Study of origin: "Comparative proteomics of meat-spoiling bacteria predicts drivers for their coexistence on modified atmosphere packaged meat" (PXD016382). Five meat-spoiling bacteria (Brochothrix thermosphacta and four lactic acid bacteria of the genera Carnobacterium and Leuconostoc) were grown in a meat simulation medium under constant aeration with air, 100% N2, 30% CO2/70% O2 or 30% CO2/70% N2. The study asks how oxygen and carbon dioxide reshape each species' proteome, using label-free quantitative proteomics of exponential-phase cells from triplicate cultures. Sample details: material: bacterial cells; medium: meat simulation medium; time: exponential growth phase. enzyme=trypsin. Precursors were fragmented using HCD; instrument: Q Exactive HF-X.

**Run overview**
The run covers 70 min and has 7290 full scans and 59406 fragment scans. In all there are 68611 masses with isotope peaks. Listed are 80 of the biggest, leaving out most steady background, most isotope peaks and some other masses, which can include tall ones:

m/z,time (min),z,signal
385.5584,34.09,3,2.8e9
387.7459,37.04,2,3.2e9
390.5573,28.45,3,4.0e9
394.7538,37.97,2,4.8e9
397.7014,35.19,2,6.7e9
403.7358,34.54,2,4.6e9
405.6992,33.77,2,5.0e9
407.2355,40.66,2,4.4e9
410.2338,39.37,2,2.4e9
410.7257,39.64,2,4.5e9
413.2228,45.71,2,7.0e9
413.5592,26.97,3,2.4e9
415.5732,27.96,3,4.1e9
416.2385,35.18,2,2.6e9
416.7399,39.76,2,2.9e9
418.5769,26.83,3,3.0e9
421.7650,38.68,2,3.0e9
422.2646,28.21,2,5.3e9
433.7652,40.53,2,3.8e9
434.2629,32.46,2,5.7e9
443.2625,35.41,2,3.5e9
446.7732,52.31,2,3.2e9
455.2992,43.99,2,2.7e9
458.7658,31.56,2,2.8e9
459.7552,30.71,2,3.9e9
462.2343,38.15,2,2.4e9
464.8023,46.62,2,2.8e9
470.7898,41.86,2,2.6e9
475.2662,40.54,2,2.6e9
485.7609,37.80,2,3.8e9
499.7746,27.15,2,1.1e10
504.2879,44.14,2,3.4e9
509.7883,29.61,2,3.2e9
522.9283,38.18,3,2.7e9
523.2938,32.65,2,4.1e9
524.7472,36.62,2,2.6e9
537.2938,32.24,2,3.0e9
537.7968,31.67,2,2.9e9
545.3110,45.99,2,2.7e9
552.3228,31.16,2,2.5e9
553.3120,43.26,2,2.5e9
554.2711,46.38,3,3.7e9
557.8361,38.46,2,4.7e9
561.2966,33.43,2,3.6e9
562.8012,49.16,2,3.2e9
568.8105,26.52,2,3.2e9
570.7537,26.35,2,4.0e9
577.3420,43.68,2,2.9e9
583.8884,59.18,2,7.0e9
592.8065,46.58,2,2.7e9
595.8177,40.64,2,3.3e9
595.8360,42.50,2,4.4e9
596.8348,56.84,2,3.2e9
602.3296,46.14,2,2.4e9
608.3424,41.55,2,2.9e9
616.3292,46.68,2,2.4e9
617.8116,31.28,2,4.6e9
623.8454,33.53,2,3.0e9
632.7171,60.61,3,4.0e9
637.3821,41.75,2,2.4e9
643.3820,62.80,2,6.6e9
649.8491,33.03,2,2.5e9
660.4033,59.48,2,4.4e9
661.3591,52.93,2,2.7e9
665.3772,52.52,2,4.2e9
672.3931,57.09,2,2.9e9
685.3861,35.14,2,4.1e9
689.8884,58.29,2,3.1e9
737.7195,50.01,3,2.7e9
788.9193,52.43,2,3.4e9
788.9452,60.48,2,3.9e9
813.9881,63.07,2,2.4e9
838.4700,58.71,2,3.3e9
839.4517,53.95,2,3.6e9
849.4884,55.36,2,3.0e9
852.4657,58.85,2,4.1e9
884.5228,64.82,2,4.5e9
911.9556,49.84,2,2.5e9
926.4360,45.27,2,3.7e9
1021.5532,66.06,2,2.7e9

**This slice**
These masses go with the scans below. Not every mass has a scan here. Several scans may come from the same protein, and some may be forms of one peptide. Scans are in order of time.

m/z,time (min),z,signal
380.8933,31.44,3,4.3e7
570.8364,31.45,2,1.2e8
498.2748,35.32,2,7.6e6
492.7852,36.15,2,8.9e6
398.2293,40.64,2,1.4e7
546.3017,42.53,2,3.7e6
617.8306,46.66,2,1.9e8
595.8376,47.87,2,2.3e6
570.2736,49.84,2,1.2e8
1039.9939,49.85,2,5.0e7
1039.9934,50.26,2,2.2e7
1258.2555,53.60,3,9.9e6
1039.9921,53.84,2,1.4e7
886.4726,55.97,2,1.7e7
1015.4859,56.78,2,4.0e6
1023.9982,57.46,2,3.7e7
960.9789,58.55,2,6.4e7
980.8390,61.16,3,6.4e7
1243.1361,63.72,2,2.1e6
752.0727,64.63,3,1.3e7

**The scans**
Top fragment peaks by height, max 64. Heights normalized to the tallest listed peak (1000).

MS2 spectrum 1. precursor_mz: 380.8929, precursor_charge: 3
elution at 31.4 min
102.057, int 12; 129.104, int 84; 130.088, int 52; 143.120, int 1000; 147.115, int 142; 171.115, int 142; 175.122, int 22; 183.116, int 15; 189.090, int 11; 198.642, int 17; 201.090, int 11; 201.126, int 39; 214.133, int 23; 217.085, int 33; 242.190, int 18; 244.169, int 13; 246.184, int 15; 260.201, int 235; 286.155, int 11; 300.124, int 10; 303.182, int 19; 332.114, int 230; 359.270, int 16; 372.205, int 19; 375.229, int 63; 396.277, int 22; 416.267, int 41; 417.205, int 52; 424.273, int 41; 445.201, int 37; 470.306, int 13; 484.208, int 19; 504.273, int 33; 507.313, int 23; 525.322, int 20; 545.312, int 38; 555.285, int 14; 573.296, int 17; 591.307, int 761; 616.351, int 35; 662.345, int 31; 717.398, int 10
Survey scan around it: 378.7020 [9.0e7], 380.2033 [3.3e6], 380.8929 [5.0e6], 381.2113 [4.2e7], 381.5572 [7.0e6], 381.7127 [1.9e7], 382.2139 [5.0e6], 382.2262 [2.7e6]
Annotation:
  102.057 immonium E
  175.122 y1
  214.133 b2
  286.155 y2-NH3
  303.182 y2
  396.277 a4
  416.267 y3
  424.273 b4
  507.313 b5-H2O
  525.322 b5
  545.312 y4
  616.351 y5
  717.398 y6
Peptide matches:
* RGPITAEIQR - 0.90

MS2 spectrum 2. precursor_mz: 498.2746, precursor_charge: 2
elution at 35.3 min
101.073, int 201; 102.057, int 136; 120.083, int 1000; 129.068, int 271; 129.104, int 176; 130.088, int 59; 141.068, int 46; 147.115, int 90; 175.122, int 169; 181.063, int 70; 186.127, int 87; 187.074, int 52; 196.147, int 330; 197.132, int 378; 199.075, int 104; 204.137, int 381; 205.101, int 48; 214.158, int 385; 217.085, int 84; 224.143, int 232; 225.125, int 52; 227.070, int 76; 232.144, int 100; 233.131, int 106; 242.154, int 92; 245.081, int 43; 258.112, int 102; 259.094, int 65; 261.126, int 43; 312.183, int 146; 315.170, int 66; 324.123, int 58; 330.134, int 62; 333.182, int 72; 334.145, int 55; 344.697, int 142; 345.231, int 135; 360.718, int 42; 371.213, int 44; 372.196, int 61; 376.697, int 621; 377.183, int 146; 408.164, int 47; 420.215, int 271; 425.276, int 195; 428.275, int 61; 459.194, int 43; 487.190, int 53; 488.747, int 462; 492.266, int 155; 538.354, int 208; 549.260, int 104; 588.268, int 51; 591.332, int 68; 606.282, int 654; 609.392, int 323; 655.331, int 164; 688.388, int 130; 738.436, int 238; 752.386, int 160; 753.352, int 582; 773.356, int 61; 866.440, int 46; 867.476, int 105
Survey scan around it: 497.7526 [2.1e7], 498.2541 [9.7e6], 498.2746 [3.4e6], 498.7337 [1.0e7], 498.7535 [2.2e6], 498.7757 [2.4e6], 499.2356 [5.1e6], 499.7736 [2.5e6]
Annotation:
  101.073 a2
  102.057 immonium E
  129.068 b2
  175.122 y1
  258.112 b3
  312.183 y2
  360.718 y6-H2O++
  538.354 y4
  609.392 y5
  738.436 y6
  867.476 y7
Peptide matches:
* GAEEAILHR - 0.99

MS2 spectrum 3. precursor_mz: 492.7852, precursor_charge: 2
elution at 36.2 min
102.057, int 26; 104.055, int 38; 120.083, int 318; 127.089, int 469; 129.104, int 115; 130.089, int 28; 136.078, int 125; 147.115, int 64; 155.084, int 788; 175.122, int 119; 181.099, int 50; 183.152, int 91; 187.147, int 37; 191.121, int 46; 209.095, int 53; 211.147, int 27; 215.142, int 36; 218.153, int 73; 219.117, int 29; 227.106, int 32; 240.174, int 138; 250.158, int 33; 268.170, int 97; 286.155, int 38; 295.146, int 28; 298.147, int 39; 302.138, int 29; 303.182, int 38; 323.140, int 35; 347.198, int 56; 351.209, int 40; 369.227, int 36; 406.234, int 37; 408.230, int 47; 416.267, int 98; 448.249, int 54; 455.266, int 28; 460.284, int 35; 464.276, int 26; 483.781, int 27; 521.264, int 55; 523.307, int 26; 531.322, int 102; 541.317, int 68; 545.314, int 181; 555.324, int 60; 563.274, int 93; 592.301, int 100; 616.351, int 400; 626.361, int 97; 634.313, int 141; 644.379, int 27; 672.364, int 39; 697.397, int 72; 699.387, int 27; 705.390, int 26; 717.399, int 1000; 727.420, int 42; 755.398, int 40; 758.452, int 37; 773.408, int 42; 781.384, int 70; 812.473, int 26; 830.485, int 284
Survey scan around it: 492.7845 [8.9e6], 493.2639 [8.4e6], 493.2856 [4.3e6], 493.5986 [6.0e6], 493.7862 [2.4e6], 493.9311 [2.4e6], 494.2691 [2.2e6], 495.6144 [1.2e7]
Against scan 1, this peptide measures about 156.10 Da lighter. The peaks in common include scan 1's y1, y2, y3, y4, y5 and y6. Moved by the same mass: that scan's b4 to 268.170 (b3 here).
Annotation:
  102.057 immonium E
  127.089 a2
  155.084 b2
  175.122 y1
  183.152 internal PI-CO
  187.147 internal IT-CO
  211.147 internal PI
  215.142 internal IT
  240.174 a3
  250.158 b3-H2O
  268.170 b3
  286.155 y2-NH3
  302.138 internal TAE
  303.182 y2
  351.209 b4-H2O
  416.267 y3
  455.266 y8-H2O++
  464.276 y8++
  483.781 precursor-H2O++
  545.314 y4
  616.351 y5
  699.387 y6-H2O
  717.399 y6
  812.473 y7-H2O
  830.485 y7
Peptide matches:
* GPITAEIQR - 0.99
Likely interfering peptide: KVTPEAAFADTEAK (3+, m/z 493.26): y1 147.115, y2 218.153, y3 347.198, y4 448.249, b5 555.324, y5 563.274, b6 626.361, y6 634.313, b7 697.397, y7 781.384

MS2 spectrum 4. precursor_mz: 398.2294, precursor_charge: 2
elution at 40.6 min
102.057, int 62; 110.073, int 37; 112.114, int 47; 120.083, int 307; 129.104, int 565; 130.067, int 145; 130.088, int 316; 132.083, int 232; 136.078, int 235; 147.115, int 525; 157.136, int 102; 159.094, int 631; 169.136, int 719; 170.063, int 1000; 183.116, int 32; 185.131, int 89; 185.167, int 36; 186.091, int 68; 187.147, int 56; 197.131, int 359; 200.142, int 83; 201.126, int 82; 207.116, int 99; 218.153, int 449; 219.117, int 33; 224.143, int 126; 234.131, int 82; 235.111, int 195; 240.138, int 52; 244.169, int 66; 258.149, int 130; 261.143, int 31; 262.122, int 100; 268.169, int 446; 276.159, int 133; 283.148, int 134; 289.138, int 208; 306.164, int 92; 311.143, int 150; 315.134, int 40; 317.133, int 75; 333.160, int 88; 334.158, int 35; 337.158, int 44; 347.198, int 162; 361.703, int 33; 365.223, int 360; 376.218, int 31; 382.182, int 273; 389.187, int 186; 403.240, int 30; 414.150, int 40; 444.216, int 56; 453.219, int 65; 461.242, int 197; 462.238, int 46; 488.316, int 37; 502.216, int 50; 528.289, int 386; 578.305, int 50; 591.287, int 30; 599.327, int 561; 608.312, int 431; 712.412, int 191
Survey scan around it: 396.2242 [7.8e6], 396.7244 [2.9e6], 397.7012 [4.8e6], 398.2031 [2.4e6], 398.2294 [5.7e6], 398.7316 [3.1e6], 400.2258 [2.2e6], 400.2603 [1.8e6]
Annotation:
  120.083 immonium F
  129.104 y1-H2O
  130.088 y1-NH3
  136.078 immonium Y
  147.115 y1
  157.136 internal LA-CO
  169.136 a2
  185.131 internal LA
  197.131 b2
  200.142 y2-H2O
  201.126 y2-NH3
  207.116 internal AY-CO
  218.153 y2
  219.117 internal FA
  235.111 internal AY
  268.169 b3
  283.148 internal YF-CO
  311.143 internal YF
  365.223 y3
  382.182 internal AYF
  453.219 internal AYFA
  528.289 y4
  578.305 b5
  599.327 y5
  712.412 y6
Peptide matches:
* T[Dehydrated]LAYFAK - 0.90

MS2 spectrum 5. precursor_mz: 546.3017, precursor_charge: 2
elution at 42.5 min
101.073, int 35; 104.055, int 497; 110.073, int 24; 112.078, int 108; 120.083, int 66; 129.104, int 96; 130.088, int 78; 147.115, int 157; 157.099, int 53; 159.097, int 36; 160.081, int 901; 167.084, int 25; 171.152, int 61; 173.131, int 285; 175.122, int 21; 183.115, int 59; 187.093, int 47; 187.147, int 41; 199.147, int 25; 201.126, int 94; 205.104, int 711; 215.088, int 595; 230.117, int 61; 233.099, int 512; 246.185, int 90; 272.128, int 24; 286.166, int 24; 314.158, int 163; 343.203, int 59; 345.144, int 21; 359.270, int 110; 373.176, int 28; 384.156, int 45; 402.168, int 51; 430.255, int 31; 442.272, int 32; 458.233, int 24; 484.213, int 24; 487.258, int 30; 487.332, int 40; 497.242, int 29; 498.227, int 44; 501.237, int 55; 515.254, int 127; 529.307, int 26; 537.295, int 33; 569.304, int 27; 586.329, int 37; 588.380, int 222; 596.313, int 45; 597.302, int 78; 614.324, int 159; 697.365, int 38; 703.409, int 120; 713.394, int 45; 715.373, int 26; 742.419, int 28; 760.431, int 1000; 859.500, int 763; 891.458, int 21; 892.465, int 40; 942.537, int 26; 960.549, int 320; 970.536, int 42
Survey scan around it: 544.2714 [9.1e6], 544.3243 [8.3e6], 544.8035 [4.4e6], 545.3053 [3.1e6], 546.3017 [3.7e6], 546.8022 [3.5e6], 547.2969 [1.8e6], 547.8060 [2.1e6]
Annotation:
  101.073 immonium Q
  104.055 immonium M
  129.104 y1-H2O
  130.088 y1-NH3
  147.115 y1
  157.099 internal VG
  173.131 internal TV-CO
  183.115 internal TV-H2O
  201.126 internal TV
  205.104 a2
  215.088 b2-H2O
  230.117 internal TQ
  233.099 b2
  246.185 y2
  272.128 internal VGD
  314.158 b3-H2O
  343.203 y6-H2O++
  345.144 internal DTQ
  359.270 y3
  373.176 internal TVGD
  402.168 internal GDTQ
  430.255 y8++
  442.272 internal TQLV
  458.233 internal DTQL
  487.332 y4
  537.295 precursor-H2O++
  588.380 y5
  703.409 y6
  742.419 y7-H2O
  760.431 y7
  859.500 y8
  942.537 y9-H2O
  960.549 y9
Peptide matches:
* MTVGDTQLVK - 0.99

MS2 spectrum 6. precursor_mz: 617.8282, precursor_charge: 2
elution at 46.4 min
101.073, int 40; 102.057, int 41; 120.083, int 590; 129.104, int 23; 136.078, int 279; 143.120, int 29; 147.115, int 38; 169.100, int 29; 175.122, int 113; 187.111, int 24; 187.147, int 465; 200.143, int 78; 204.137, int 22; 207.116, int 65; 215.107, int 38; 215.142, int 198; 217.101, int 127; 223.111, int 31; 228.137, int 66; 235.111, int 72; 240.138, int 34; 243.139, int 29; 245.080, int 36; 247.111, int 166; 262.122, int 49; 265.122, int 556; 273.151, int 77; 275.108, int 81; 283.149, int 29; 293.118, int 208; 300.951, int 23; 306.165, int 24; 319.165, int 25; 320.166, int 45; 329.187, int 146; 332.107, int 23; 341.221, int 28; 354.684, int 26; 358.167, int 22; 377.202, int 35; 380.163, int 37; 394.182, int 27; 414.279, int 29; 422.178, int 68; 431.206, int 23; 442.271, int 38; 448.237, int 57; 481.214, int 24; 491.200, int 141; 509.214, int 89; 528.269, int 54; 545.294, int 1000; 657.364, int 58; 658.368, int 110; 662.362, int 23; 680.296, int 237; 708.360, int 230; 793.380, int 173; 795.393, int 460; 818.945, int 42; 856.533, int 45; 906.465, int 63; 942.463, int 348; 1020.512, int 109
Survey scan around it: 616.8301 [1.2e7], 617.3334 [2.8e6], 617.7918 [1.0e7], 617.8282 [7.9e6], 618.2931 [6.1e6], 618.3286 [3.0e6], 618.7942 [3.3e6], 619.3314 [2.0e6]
Annotation:
  129.104 y1-H2O
  147.115 y1
  187.147 a2
  200.143 y2-H2O
  215.142 b2
  329.187 b3
  332.107 internal GNC[Carbamidomethyl]
  341.221 internal LNL
  414.279 a4
  442.271 b4
  680.296 y6
  793.380 y7
  906.465 y8
  1020.512 y9
Peptide matches:
* TLNLIGNC[Carbamidomethyl]MAK - 0.99
Likely interfering peptide: EYFSYPAAMR (2+, m/z 617.79): y1 175.122, b2 293.118, y2 306.165, y3 377.202, y4 448.237, y5 545.294, y6 708.360, y7 795.393, y8 942.463

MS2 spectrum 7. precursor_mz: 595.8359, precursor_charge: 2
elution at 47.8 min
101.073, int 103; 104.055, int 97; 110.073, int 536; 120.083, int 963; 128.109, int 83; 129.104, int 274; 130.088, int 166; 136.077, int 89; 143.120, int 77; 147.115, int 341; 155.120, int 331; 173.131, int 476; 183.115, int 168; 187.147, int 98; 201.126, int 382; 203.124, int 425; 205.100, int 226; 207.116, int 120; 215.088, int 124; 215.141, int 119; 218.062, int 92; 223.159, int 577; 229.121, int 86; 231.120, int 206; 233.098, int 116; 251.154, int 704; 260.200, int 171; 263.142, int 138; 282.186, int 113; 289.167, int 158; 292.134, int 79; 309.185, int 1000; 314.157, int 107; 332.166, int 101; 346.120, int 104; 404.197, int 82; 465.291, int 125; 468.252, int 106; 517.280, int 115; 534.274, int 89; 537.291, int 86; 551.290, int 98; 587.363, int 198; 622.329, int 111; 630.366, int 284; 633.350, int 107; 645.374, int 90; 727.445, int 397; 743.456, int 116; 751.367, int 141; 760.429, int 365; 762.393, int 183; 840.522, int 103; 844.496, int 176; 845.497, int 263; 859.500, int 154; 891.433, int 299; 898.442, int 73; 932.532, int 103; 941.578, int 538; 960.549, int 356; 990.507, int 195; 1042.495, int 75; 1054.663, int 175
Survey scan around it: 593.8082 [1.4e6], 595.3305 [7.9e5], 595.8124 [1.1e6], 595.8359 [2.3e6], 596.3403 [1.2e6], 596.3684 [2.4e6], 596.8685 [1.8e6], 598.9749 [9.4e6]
Relative to scan 5, this peptide measures about 99.07 Da heavier. Shared peaks include scan 5's y1, y7, y8 and y9. Moved by the same mass: that scan's b2 to 332.166 (b3 here).
Annotation:
  101.073 immonium Q
  104.055 immonium M
  129.104 y1-H2O
  130.088 y1-NH3
  147.115 y1
  203.124 a2
  231.120 b2
  314.157 b3-H2O
  332.166 b3
  537.291 y10-H2O++
  760.429 y7
  859.500 y8
  960.549 y9
Peptide matches:
* VMTVGDTQLVK - 0.90
Likely interfering peptide: FGSFEAFQEK (2+, m/z 595.29): b2 205.100, b3 292.134, y4 551.290, y5 622.329, y6 751.367, y7 898.442, y9 1042.495

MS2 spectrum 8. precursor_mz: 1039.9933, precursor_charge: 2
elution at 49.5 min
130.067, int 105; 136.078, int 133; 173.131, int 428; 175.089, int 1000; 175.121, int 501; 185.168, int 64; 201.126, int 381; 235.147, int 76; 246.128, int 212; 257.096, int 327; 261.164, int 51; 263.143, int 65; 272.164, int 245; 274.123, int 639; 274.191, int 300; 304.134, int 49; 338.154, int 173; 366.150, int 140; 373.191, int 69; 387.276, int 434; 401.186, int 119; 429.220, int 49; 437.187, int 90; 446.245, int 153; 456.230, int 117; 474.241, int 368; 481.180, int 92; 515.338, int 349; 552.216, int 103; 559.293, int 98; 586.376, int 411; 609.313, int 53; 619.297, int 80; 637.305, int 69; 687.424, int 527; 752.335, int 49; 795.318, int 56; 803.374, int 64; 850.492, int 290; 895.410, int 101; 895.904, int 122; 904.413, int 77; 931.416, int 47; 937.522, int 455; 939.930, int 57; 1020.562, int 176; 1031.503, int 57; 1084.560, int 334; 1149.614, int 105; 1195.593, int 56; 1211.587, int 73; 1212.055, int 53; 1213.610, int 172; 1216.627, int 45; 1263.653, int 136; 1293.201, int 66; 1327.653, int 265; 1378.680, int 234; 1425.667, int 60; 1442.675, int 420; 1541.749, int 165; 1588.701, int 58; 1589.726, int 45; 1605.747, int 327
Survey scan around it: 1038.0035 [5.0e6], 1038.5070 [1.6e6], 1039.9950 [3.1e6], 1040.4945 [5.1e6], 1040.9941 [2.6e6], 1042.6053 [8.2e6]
Annotation:
  136.078 immonium Y
  173.131 a2
  175.121 y1
  201.126 b2
  246.128 internal AW[Oxidation]-CO
  272.164 b3
  274.123 internal AW[Oxidation]
  274.191 y2
  338.154 internal W[Oxidation]Y-CO
  366.150 internal W[Oxidation]Y
  373.191 internal VAW[Oxidation]
  387.276 y3
  437.187 internal AW[Oxidation]Y
  446.245 a4
  456.230 b4-H2O
  474.241 b4
  481.180 internal W[Oxidation]YD
  515.338 y4
  552.216 internal AW[Oxidation]YD
  586.376 y5
  609.313 a5
  619.297 b5-H2O
  637.305 b5
  687.424 y6
  752.335 b6
  803.374 y13++
  850.492 y7
  895.410 y14-H2O++
  895.904 y14-NH3++
  904.413 y14++
  931.416 y15-NH3++
  937.522 y8
  939.930 y15++
  1020.562 y9-CH4SO
  1084.560 y9
  1195.593 y10-H2O
  1213.610 y10
  1263.653 y11-CH4SO
  1327.653 y11
  1378.680 y12-CH4SO
  1442.675 y12
  1541.749 y13-CH4SO
  1605.747 y13
Peptide matches:
* TVAW[Oxidation]YDNEM[Oxidation]SYTAQLVR - 0.90

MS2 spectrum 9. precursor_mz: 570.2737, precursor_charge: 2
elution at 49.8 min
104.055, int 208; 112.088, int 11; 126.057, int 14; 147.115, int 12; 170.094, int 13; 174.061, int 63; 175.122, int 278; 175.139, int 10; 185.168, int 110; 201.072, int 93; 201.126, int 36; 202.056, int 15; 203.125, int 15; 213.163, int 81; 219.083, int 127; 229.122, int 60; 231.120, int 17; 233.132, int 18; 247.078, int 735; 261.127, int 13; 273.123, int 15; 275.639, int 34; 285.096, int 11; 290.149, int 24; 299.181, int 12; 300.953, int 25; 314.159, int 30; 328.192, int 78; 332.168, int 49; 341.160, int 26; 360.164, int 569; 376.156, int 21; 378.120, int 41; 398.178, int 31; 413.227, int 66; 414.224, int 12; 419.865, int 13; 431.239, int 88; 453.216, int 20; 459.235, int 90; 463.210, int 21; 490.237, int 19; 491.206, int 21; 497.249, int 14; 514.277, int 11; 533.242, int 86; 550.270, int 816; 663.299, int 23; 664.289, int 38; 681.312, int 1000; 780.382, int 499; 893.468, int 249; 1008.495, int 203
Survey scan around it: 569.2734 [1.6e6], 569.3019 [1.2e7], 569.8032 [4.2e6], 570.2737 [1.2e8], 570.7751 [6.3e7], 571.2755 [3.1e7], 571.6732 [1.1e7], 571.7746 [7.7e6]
Annotation:
  104.055 immonium M
  112.088 immonium R-NH3
  175.122 y1
  185.168 internal LV-CO
  201.126 internal DL-CO
  203.125 internal VM-CO
  213.163 internal LV
  219.083 a2
  229.122 internal DL
  231.120 internal VM
  233.132 internal PY-CO
  247.078 b2
  261.127 internal PY
  273.123 y2-NH3
  275.639 y4++
  290.149 y2
  328.192 internal DLV
  332.168 a3
  341.160 y5++
  360.164 b3
  376.156 internal PYD
  431.239 a4
  453.216 y3
  459.235 b4
  533.242 y4-NH3
  550.270 y4
  663.299 y5-H2O
  664.289 y5-NH3
  681.312 y5
  780.382 y6
  893.468 y7
  1008.495 y8
Peptide matches:
* MDLVMPYDR - 0.99

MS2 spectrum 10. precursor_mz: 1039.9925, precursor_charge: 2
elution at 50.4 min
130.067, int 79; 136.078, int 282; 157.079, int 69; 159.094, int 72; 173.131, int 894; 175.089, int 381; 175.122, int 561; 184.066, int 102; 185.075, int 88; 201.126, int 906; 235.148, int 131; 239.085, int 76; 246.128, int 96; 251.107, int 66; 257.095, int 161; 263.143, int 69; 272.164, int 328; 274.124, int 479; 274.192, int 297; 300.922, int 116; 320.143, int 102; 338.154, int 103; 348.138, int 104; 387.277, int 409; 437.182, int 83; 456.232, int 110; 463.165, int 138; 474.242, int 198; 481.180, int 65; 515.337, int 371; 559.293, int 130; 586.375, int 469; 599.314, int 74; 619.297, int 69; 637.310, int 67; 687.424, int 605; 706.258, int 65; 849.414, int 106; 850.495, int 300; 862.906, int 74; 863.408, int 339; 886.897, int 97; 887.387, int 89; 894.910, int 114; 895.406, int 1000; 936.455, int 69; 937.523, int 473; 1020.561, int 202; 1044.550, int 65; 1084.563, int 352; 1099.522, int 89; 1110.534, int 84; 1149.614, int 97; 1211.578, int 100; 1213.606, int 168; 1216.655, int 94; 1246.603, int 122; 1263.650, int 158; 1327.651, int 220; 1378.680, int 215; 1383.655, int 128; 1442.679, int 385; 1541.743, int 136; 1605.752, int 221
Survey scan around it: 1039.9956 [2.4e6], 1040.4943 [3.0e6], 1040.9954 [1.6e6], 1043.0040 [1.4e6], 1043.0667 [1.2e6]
The same precursor as scan 8. The peaks in common include scan 8's y6, y7, y8, y9, y10, y11, y12 and y13.
Annotation:
  136.078 immonium Y
  159.094 immonium W
  173.131 a2
  175.122 y1
  201.126 b2
  246.128 internal AW[Oxidation]-CO
  251.107 internal SY
  272.164 b3
  274.124 internal AW[Oxidation]
  274.192 y2
  387.277 y3
  456.232 b4-H2O
  474.242 b4
  481.180 internal W[Oxidation]YD
  515.337 y4
  586.375 y5
  619.297 b5-H2O
  637.310 b5
  687.424 y6
  850.495 y7
  895.406 y14-H2O++
  937.523 y8
  1020.561 y9-CH4SO
  1084.563 y9
  1149.614 y10-CH4SO
  1213.606 y10
  1263.650 y11-CH4SO
  1327.651 y11
  1378.680 y12-CH4SO
  1442.679 y12
  1541.743 y13-CH4SO
  1605.752 y13
Peptide matches:
* TVAW[Oxidation]YDNEM[Oxidation]SYTAQLVR - 0.90

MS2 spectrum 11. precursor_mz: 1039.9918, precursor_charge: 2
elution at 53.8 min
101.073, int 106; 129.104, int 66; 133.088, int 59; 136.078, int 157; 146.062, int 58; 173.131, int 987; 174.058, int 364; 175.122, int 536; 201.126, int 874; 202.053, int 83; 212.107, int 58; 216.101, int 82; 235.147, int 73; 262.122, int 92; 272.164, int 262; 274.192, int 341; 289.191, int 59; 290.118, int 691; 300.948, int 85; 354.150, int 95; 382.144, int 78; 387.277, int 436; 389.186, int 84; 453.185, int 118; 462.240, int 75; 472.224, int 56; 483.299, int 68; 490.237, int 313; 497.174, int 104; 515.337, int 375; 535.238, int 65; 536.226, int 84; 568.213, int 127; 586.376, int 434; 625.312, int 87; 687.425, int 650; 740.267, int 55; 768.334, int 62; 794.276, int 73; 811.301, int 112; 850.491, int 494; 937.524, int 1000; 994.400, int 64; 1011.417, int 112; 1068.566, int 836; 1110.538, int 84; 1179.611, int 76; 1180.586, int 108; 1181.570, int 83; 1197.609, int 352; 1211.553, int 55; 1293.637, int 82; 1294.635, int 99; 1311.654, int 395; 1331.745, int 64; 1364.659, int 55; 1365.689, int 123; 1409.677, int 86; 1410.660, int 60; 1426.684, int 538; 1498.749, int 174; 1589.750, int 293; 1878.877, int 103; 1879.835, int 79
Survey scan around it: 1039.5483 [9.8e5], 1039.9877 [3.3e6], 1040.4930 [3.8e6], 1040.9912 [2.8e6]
Same precursor as scan 10, but 3 min later. A modification may sit on another residue here, which would move the fragments between the two sites. Shared peaks include scan 10's y1, y2, y3, y4, y5, y6, y7 and y8.
Annotation:
  101.073 immonium Q
  136.078 immonium Y
  173.131 a2
  175.122 y1
  201.126 b2
  262.122 internal AW[Dioxidation]-CO
  272.164 b3
  274.192 y2
  290.118 internal AW[Dioxidation]
  354.150 internal W[Dioxidation]Y-CO
  382.144 internal W[Dioxidation]Y
  387.277 y3
  389.186 internal VAW[Dioxidation]
  453.185 internal AW[Dioxidation]Y
  462.240 a4
  472.224 b4-H2O
  490.237 b4
  497.174 internal W[Dioxidation]YD
  515.337 y4
  568.213 internal AW[Dioxidation]YD
  586.376 y5
  687.425 y6
  768.334 b6
  850.491 y7
  937.524 y8
  994.400 b8-NH3
  1011.417 b8
  1068.566 y9
  1180.586 y10-NH3
  1197.609 y10
  1293.637 y11-H2O
  1294.635 y11-NH3
  1311.654 y11
  1426.684 y12
  1589.750 y13
Peptide matches:
* TVAW[Dioxidation]YDNEMSYTAQLVR - 0.90

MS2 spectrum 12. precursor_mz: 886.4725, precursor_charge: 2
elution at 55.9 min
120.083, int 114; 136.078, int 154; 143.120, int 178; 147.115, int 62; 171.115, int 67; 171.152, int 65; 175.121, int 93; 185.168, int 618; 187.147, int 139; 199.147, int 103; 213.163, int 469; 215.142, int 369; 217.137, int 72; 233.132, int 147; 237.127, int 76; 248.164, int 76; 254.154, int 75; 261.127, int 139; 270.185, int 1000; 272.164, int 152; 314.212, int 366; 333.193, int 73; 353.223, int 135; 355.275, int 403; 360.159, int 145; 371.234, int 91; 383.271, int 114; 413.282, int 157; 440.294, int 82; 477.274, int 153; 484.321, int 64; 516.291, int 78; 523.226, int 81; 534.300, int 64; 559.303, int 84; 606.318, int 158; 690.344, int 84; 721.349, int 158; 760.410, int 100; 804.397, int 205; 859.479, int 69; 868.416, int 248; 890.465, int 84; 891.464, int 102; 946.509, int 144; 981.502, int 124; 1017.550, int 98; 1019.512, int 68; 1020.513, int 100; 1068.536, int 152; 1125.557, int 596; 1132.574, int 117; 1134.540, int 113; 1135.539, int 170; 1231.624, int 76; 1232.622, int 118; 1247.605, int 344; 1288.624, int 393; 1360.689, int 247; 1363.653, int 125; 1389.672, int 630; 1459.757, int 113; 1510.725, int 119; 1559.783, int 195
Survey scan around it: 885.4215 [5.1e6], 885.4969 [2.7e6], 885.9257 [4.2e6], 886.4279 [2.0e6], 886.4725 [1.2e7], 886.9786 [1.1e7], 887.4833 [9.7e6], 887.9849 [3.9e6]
Annotation:
  120.083 immonium F
  136.078 immonium Y
  143.120 internal GI-CO
  147.115 y1
  171.115 internal GI
  185.168 a2
  187.147 internal IT-CO
  213.163 b2
  215.142 internal IT
  248.164 y2
  254.154 internal GIT-H2O
  270.185 b3
  272.164 internal GIT
  355.275 a4
  371.234 internal VGIT
  383.271 b4
  477.274 y4
  484.321 b5
  606.318 y5
  721.349 y6
  868.416 y7
  981.502 y8
  1068.536 y9
  1125.557 y10
  1288.624 y11
  1389.672 y12
  1559.783 y14
Peptide matches:
* IVGITYGSLFDETQTK - 0.99

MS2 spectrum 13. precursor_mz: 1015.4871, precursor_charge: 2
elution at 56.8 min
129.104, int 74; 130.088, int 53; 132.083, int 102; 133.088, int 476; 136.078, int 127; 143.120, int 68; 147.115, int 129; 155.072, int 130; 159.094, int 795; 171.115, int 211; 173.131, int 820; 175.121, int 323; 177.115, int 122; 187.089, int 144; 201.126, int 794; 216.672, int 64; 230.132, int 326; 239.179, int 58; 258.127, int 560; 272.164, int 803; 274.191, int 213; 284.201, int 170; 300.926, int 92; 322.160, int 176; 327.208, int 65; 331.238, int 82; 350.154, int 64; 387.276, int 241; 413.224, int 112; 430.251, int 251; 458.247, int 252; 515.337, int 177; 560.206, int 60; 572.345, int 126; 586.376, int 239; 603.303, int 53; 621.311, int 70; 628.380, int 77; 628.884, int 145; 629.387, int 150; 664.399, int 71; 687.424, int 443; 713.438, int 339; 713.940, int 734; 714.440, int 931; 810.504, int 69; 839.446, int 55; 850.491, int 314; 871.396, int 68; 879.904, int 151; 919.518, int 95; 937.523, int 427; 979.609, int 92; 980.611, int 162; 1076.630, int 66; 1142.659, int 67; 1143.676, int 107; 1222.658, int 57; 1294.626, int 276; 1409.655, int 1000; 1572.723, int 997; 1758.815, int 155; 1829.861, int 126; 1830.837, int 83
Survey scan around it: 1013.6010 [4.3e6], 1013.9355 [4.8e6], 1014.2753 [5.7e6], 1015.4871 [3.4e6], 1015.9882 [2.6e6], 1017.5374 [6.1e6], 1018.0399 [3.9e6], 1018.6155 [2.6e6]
Relative to scan 11, this peptide measures about 49.01 Da lighter. Shared peaks include that scan's y1, y2, y3, y4, y5, y6, y7 and y8.
Annotation:
  136.078 immonium Y
  143.120 internal VA-CO
  159.094 immonium W
  171.115 internal VA
  173.131 a2
  175.121 y1
  201.126 b2
  230.132 internal AW-CO
  258.127 internal AW
  272.164 b3
  274.191 y2
  322.160 internal WY-CO
  350.154 internal WY
  387.276 y3
  430.251 a4
  458.247 b4
  515.337 y4
  586.376 y5
  603.303 b5-H2O
  621.311 b5
  687.424 y6
  850.491 y7
  871.396 y14-NH3++
  879.904 y14++
  919.518 y8-H2O
  937.523 y8
  1294.626 y11
  1409.655 y12
  1572.723 y13
  1758.815 y14
Peptide matches:
* TVAWYDN[Ammonia-loss]EMSYTAQLVR - 0.70

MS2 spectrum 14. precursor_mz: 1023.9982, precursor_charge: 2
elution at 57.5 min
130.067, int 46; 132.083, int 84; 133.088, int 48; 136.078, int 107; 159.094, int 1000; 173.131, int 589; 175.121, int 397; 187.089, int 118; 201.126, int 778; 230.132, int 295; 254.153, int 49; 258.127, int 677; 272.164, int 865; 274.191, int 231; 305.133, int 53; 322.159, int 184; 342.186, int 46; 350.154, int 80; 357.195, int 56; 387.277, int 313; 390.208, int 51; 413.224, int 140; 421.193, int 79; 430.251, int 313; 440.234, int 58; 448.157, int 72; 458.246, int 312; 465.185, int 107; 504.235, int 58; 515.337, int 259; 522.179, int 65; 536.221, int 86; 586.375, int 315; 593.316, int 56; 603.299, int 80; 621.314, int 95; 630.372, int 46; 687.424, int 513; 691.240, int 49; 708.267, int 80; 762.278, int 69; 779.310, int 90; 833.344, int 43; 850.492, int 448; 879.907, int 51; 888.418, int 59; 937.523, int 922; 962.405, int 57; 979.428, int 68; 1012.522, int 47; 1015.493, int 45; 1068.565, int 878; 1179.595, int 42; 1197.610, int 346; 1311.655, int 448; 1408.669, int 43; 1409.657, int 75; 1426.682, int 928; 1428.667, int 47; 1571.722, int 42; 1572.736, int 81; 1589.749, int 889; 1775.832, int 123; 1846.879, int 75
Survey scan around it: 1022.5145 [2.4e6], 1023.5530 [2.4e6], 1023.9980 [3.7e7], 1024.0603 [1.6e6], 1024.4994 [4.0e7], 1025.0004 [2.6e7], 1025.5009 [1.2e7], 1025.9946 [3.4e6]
Compared with scan 11, this peptide measures about 31.99 Da lighter. Recurring here: that scan's y6, y7, y8, y9, y10, y11, y12 and y13. Moved by the same mass: scan 11's b4 to 458.246, b8 to 979.428.
Annotation:
  136.078 immonium Y
  159.094 immonium W
  173.131 a2
  175.121 y1
  201.126 b2
  230.132 internal AW-CO
  254.153 b3-H2O
  258.127 internal AW
  272.164 b3
  274.191 y2
  322.159 internal WY-CO
  350.154 internal WY
  357.195 internal VAW
  387.277 y3
  421.193 internal AWY
  430.251 a4
  440.234 b4-H2O
  458.246 b4
  465.185 internal WYD
  515.337 y4
  536.221 internal AWYD
  586.375 y5
  593.316 a5
  603.299 b5-H2O
  621.314 b5
  687.424 y6
  850.492 y7
  879.907 y14-NH3++
  888.418 y14++
  937.523 y8
  962.405 b8-NH3
  979.428 b8
  1015.493 precursor-NH3++
  1068.565 y9
  1179.595 y10-H2O
  1197.610 y10
  1311.655 y11
  1408.669 y12-H2O
  1409.657 y12-NH3
  1426.682 y12
  1589.749 y13
  1775.832 y14
  1846.879 y15
Peptide matches:
* TVAWYDNEMSYTAQLVR - 0.99

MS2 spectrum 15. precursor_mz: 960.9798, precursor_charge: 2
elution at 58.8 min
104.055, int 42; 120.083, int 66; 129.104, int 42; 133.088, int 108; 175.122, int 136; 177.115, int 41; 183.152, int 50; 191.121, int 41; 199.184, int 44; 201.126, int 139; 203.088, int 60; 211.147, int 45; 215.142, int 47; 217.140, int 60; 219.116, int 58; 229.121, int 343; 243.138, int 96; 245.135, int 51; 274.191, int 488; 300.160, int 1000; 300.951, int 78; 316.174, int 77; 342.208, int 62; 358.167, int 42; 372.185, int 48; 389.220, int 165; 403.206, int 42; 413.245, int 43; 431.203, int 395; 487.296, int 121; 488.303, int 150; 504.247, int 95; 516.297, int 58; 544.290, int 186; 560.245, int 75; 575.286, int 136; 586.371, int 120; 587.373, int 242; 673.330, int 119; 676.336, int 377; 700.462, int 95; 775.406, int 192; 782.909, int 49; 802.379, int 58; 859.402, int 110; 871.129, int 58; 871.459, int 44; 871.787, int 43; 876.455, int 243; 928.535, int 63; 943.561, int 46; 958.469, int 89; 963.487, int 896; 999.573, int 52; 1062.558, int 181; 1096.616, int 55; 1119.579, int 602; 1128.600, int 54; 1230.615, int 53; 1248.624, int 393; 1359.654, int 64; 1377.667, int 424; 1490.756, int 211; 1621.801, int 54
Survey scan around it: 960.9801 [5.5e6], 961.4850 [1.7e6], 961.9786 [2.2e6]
Annotation:
  104.055 immonium M
  175.122 y1
  201.126 a2
  203.088 internal AM
  215.142 internal LE-CO
  217.140 internal ML-CO
  229.121 b2
  243.138 internal LE
  245.135 internal ML
  274.191 y2
  300.160 b3
  316.174 internal LAM
  372.185 internal LEE
  389.220 y3
  403.206 a4
  431.203 b4
  504.247 y4
  516.297 a5
  544.290 b5
  575.286 y5
  673.330 b6
  676.336 y6
  775.406 y7
  802.379 b7
  859.402 b8
  876.455 y8
  958.469 b9
  963.487 y9
  1062.558 y10
  1119.579 y11
  1230.615 y12-H2O
  1248.624 y12
  1359.654 y13-H2O
  1377.667 y13
  1490.756 y14
  1621.801 y15
Peptide matches:
* DLAMLEEGVSTVTADDVR - 0.99

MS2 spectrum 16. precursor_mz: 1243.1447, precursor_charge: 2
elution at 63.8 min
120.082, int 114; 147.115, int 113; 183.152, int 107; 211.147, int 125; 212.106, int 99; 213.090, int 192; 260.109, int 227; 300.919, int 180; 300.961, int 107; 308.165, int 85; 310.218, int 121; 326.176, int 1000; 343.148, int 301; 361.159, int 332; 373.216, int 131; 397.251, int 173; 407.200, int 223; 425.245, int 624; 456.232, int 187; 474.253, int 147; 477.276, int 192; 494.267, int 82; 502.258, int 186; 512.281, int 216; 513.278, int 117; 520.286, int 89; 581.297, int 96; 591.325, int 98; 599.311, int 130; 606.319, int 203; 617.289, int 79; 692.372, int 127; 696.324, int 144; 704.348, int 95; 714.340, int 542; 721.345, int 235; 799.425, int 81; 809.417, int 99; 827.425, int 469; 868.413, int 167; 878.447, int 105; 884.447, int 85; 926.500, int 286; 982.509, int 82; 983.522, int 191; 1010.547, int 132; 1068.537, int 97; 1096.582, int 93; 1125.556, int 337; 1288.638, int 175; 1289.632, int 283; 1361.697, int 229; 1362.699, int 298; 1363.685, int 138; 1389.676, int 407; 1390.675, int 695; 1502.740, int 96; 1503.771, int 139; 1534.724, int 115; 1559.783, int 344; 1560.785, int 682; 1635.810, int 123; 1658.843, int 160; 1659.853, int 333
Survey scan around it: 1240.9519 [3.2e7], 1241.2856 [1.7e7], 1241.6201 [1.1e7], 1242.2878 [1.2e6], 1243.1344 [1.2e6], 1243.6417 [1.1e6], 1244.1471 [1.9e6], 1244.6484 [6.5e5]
Relative to scan 12, this peptide measures about 713.34 Da heavier. Recurring here: that scan's y5, y6, y7, y9, y10, y11, y12 and y14. Moved by the same mass: scan 12's b2 to 926.500 (b9 here), b3 to 983.522 (b10 here).
Annotation:
  120.082 immonium F
  147.115 y1
  183.152 internal PI-CO
  211.147 internal PI
  213.090 b2
  308.165 b3-H2O
  310.218 internal PIV
  326.176 b3
  397.251 a4
  425.245 b4
  477.276 y4
  494.267 b5-H2O
  512.281 b5
  581.297 b6-H2O
  599.311 b6
  606.319 y5
  696.324 b7-H2O
  714.340 b7
  721.345 y6
  799.425 a8
  809.417 b8-H2O
  827.425 b8
  868.413 y7
  926.500 b9
  983.522 b10
  1068.537 y9
  1125.556 y10
  1288.638 y11
  1389.676 y12
  1502.740 y13
  1559.783 y14
  1658.843 y15
Peptide matches:
* DPIVSSDIVGITYGSLFDETQTK - 0.99

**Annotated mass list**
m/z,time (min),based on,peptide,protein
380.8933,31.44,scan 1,RGPITAEIQR,dat
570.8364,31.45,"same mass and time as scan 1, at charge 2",RGPITAEIQR,dat
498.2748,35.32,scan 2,GAEEAILHR,dat
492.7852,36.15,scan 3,GPITAEIQR,dat
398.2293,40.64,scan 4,T[Dehydrated]LAYFAK,gap
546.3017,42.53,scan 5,MTVGDTQLVK,gap
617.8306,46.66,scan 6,TLNLIGNC[Carbamidomethyl]MAK,dat
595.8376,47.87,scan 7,VMTVGDTQLVK,gap
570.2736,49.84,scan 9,MDLVMPYDR,dat
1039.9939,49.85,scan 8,TVAW[Oxidation]YDNEM[Oxidation]SYTAQLVR,gap
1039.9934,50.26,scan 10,TVAW[Oxidation]YDNEM[Oxidation]SYTAQLVR,gap
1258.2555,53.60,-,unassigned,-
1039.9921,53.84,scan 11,TVAW[Dioxidation]YDNEMSYTAQLVR,gap
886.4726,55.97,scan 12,IVGITYGSLFDETQTK,gap
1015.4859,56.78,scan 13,TVAWYDN[Ammonia-loss]EMSYTAQLVR (uncertain),"gap, if the peptide is right"
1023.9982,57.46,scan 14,TVAWYDNEMSYTAQLVR,gap
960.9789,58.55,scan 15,DLAMLEEGVSTVTADDVR,dat
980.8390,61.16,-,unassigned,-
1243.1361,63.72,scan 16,DPIVSSDIVGITYGSLFDETQTK,gap
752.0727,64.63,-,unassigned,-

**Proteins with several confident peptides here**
- Scans 1, 2, 3, 6, 9 and 15: 6 peptides of D-alanine aminotransferase (dat, A0A1D2L7U6). These scans cover residues 58-66, 121-138, 146-156, 163-171 and 261-270 of its 283 residues.
- Scans 4, 5, 7, 8, 10, 11, 12, 14 and 16: 6 peptides of Glyceraldehyde-3-phosphate dehydrogenase (gap, A0A1D2K175). These scans cover residues 278-335 of its 338 residues. Scan 13 may belong here too.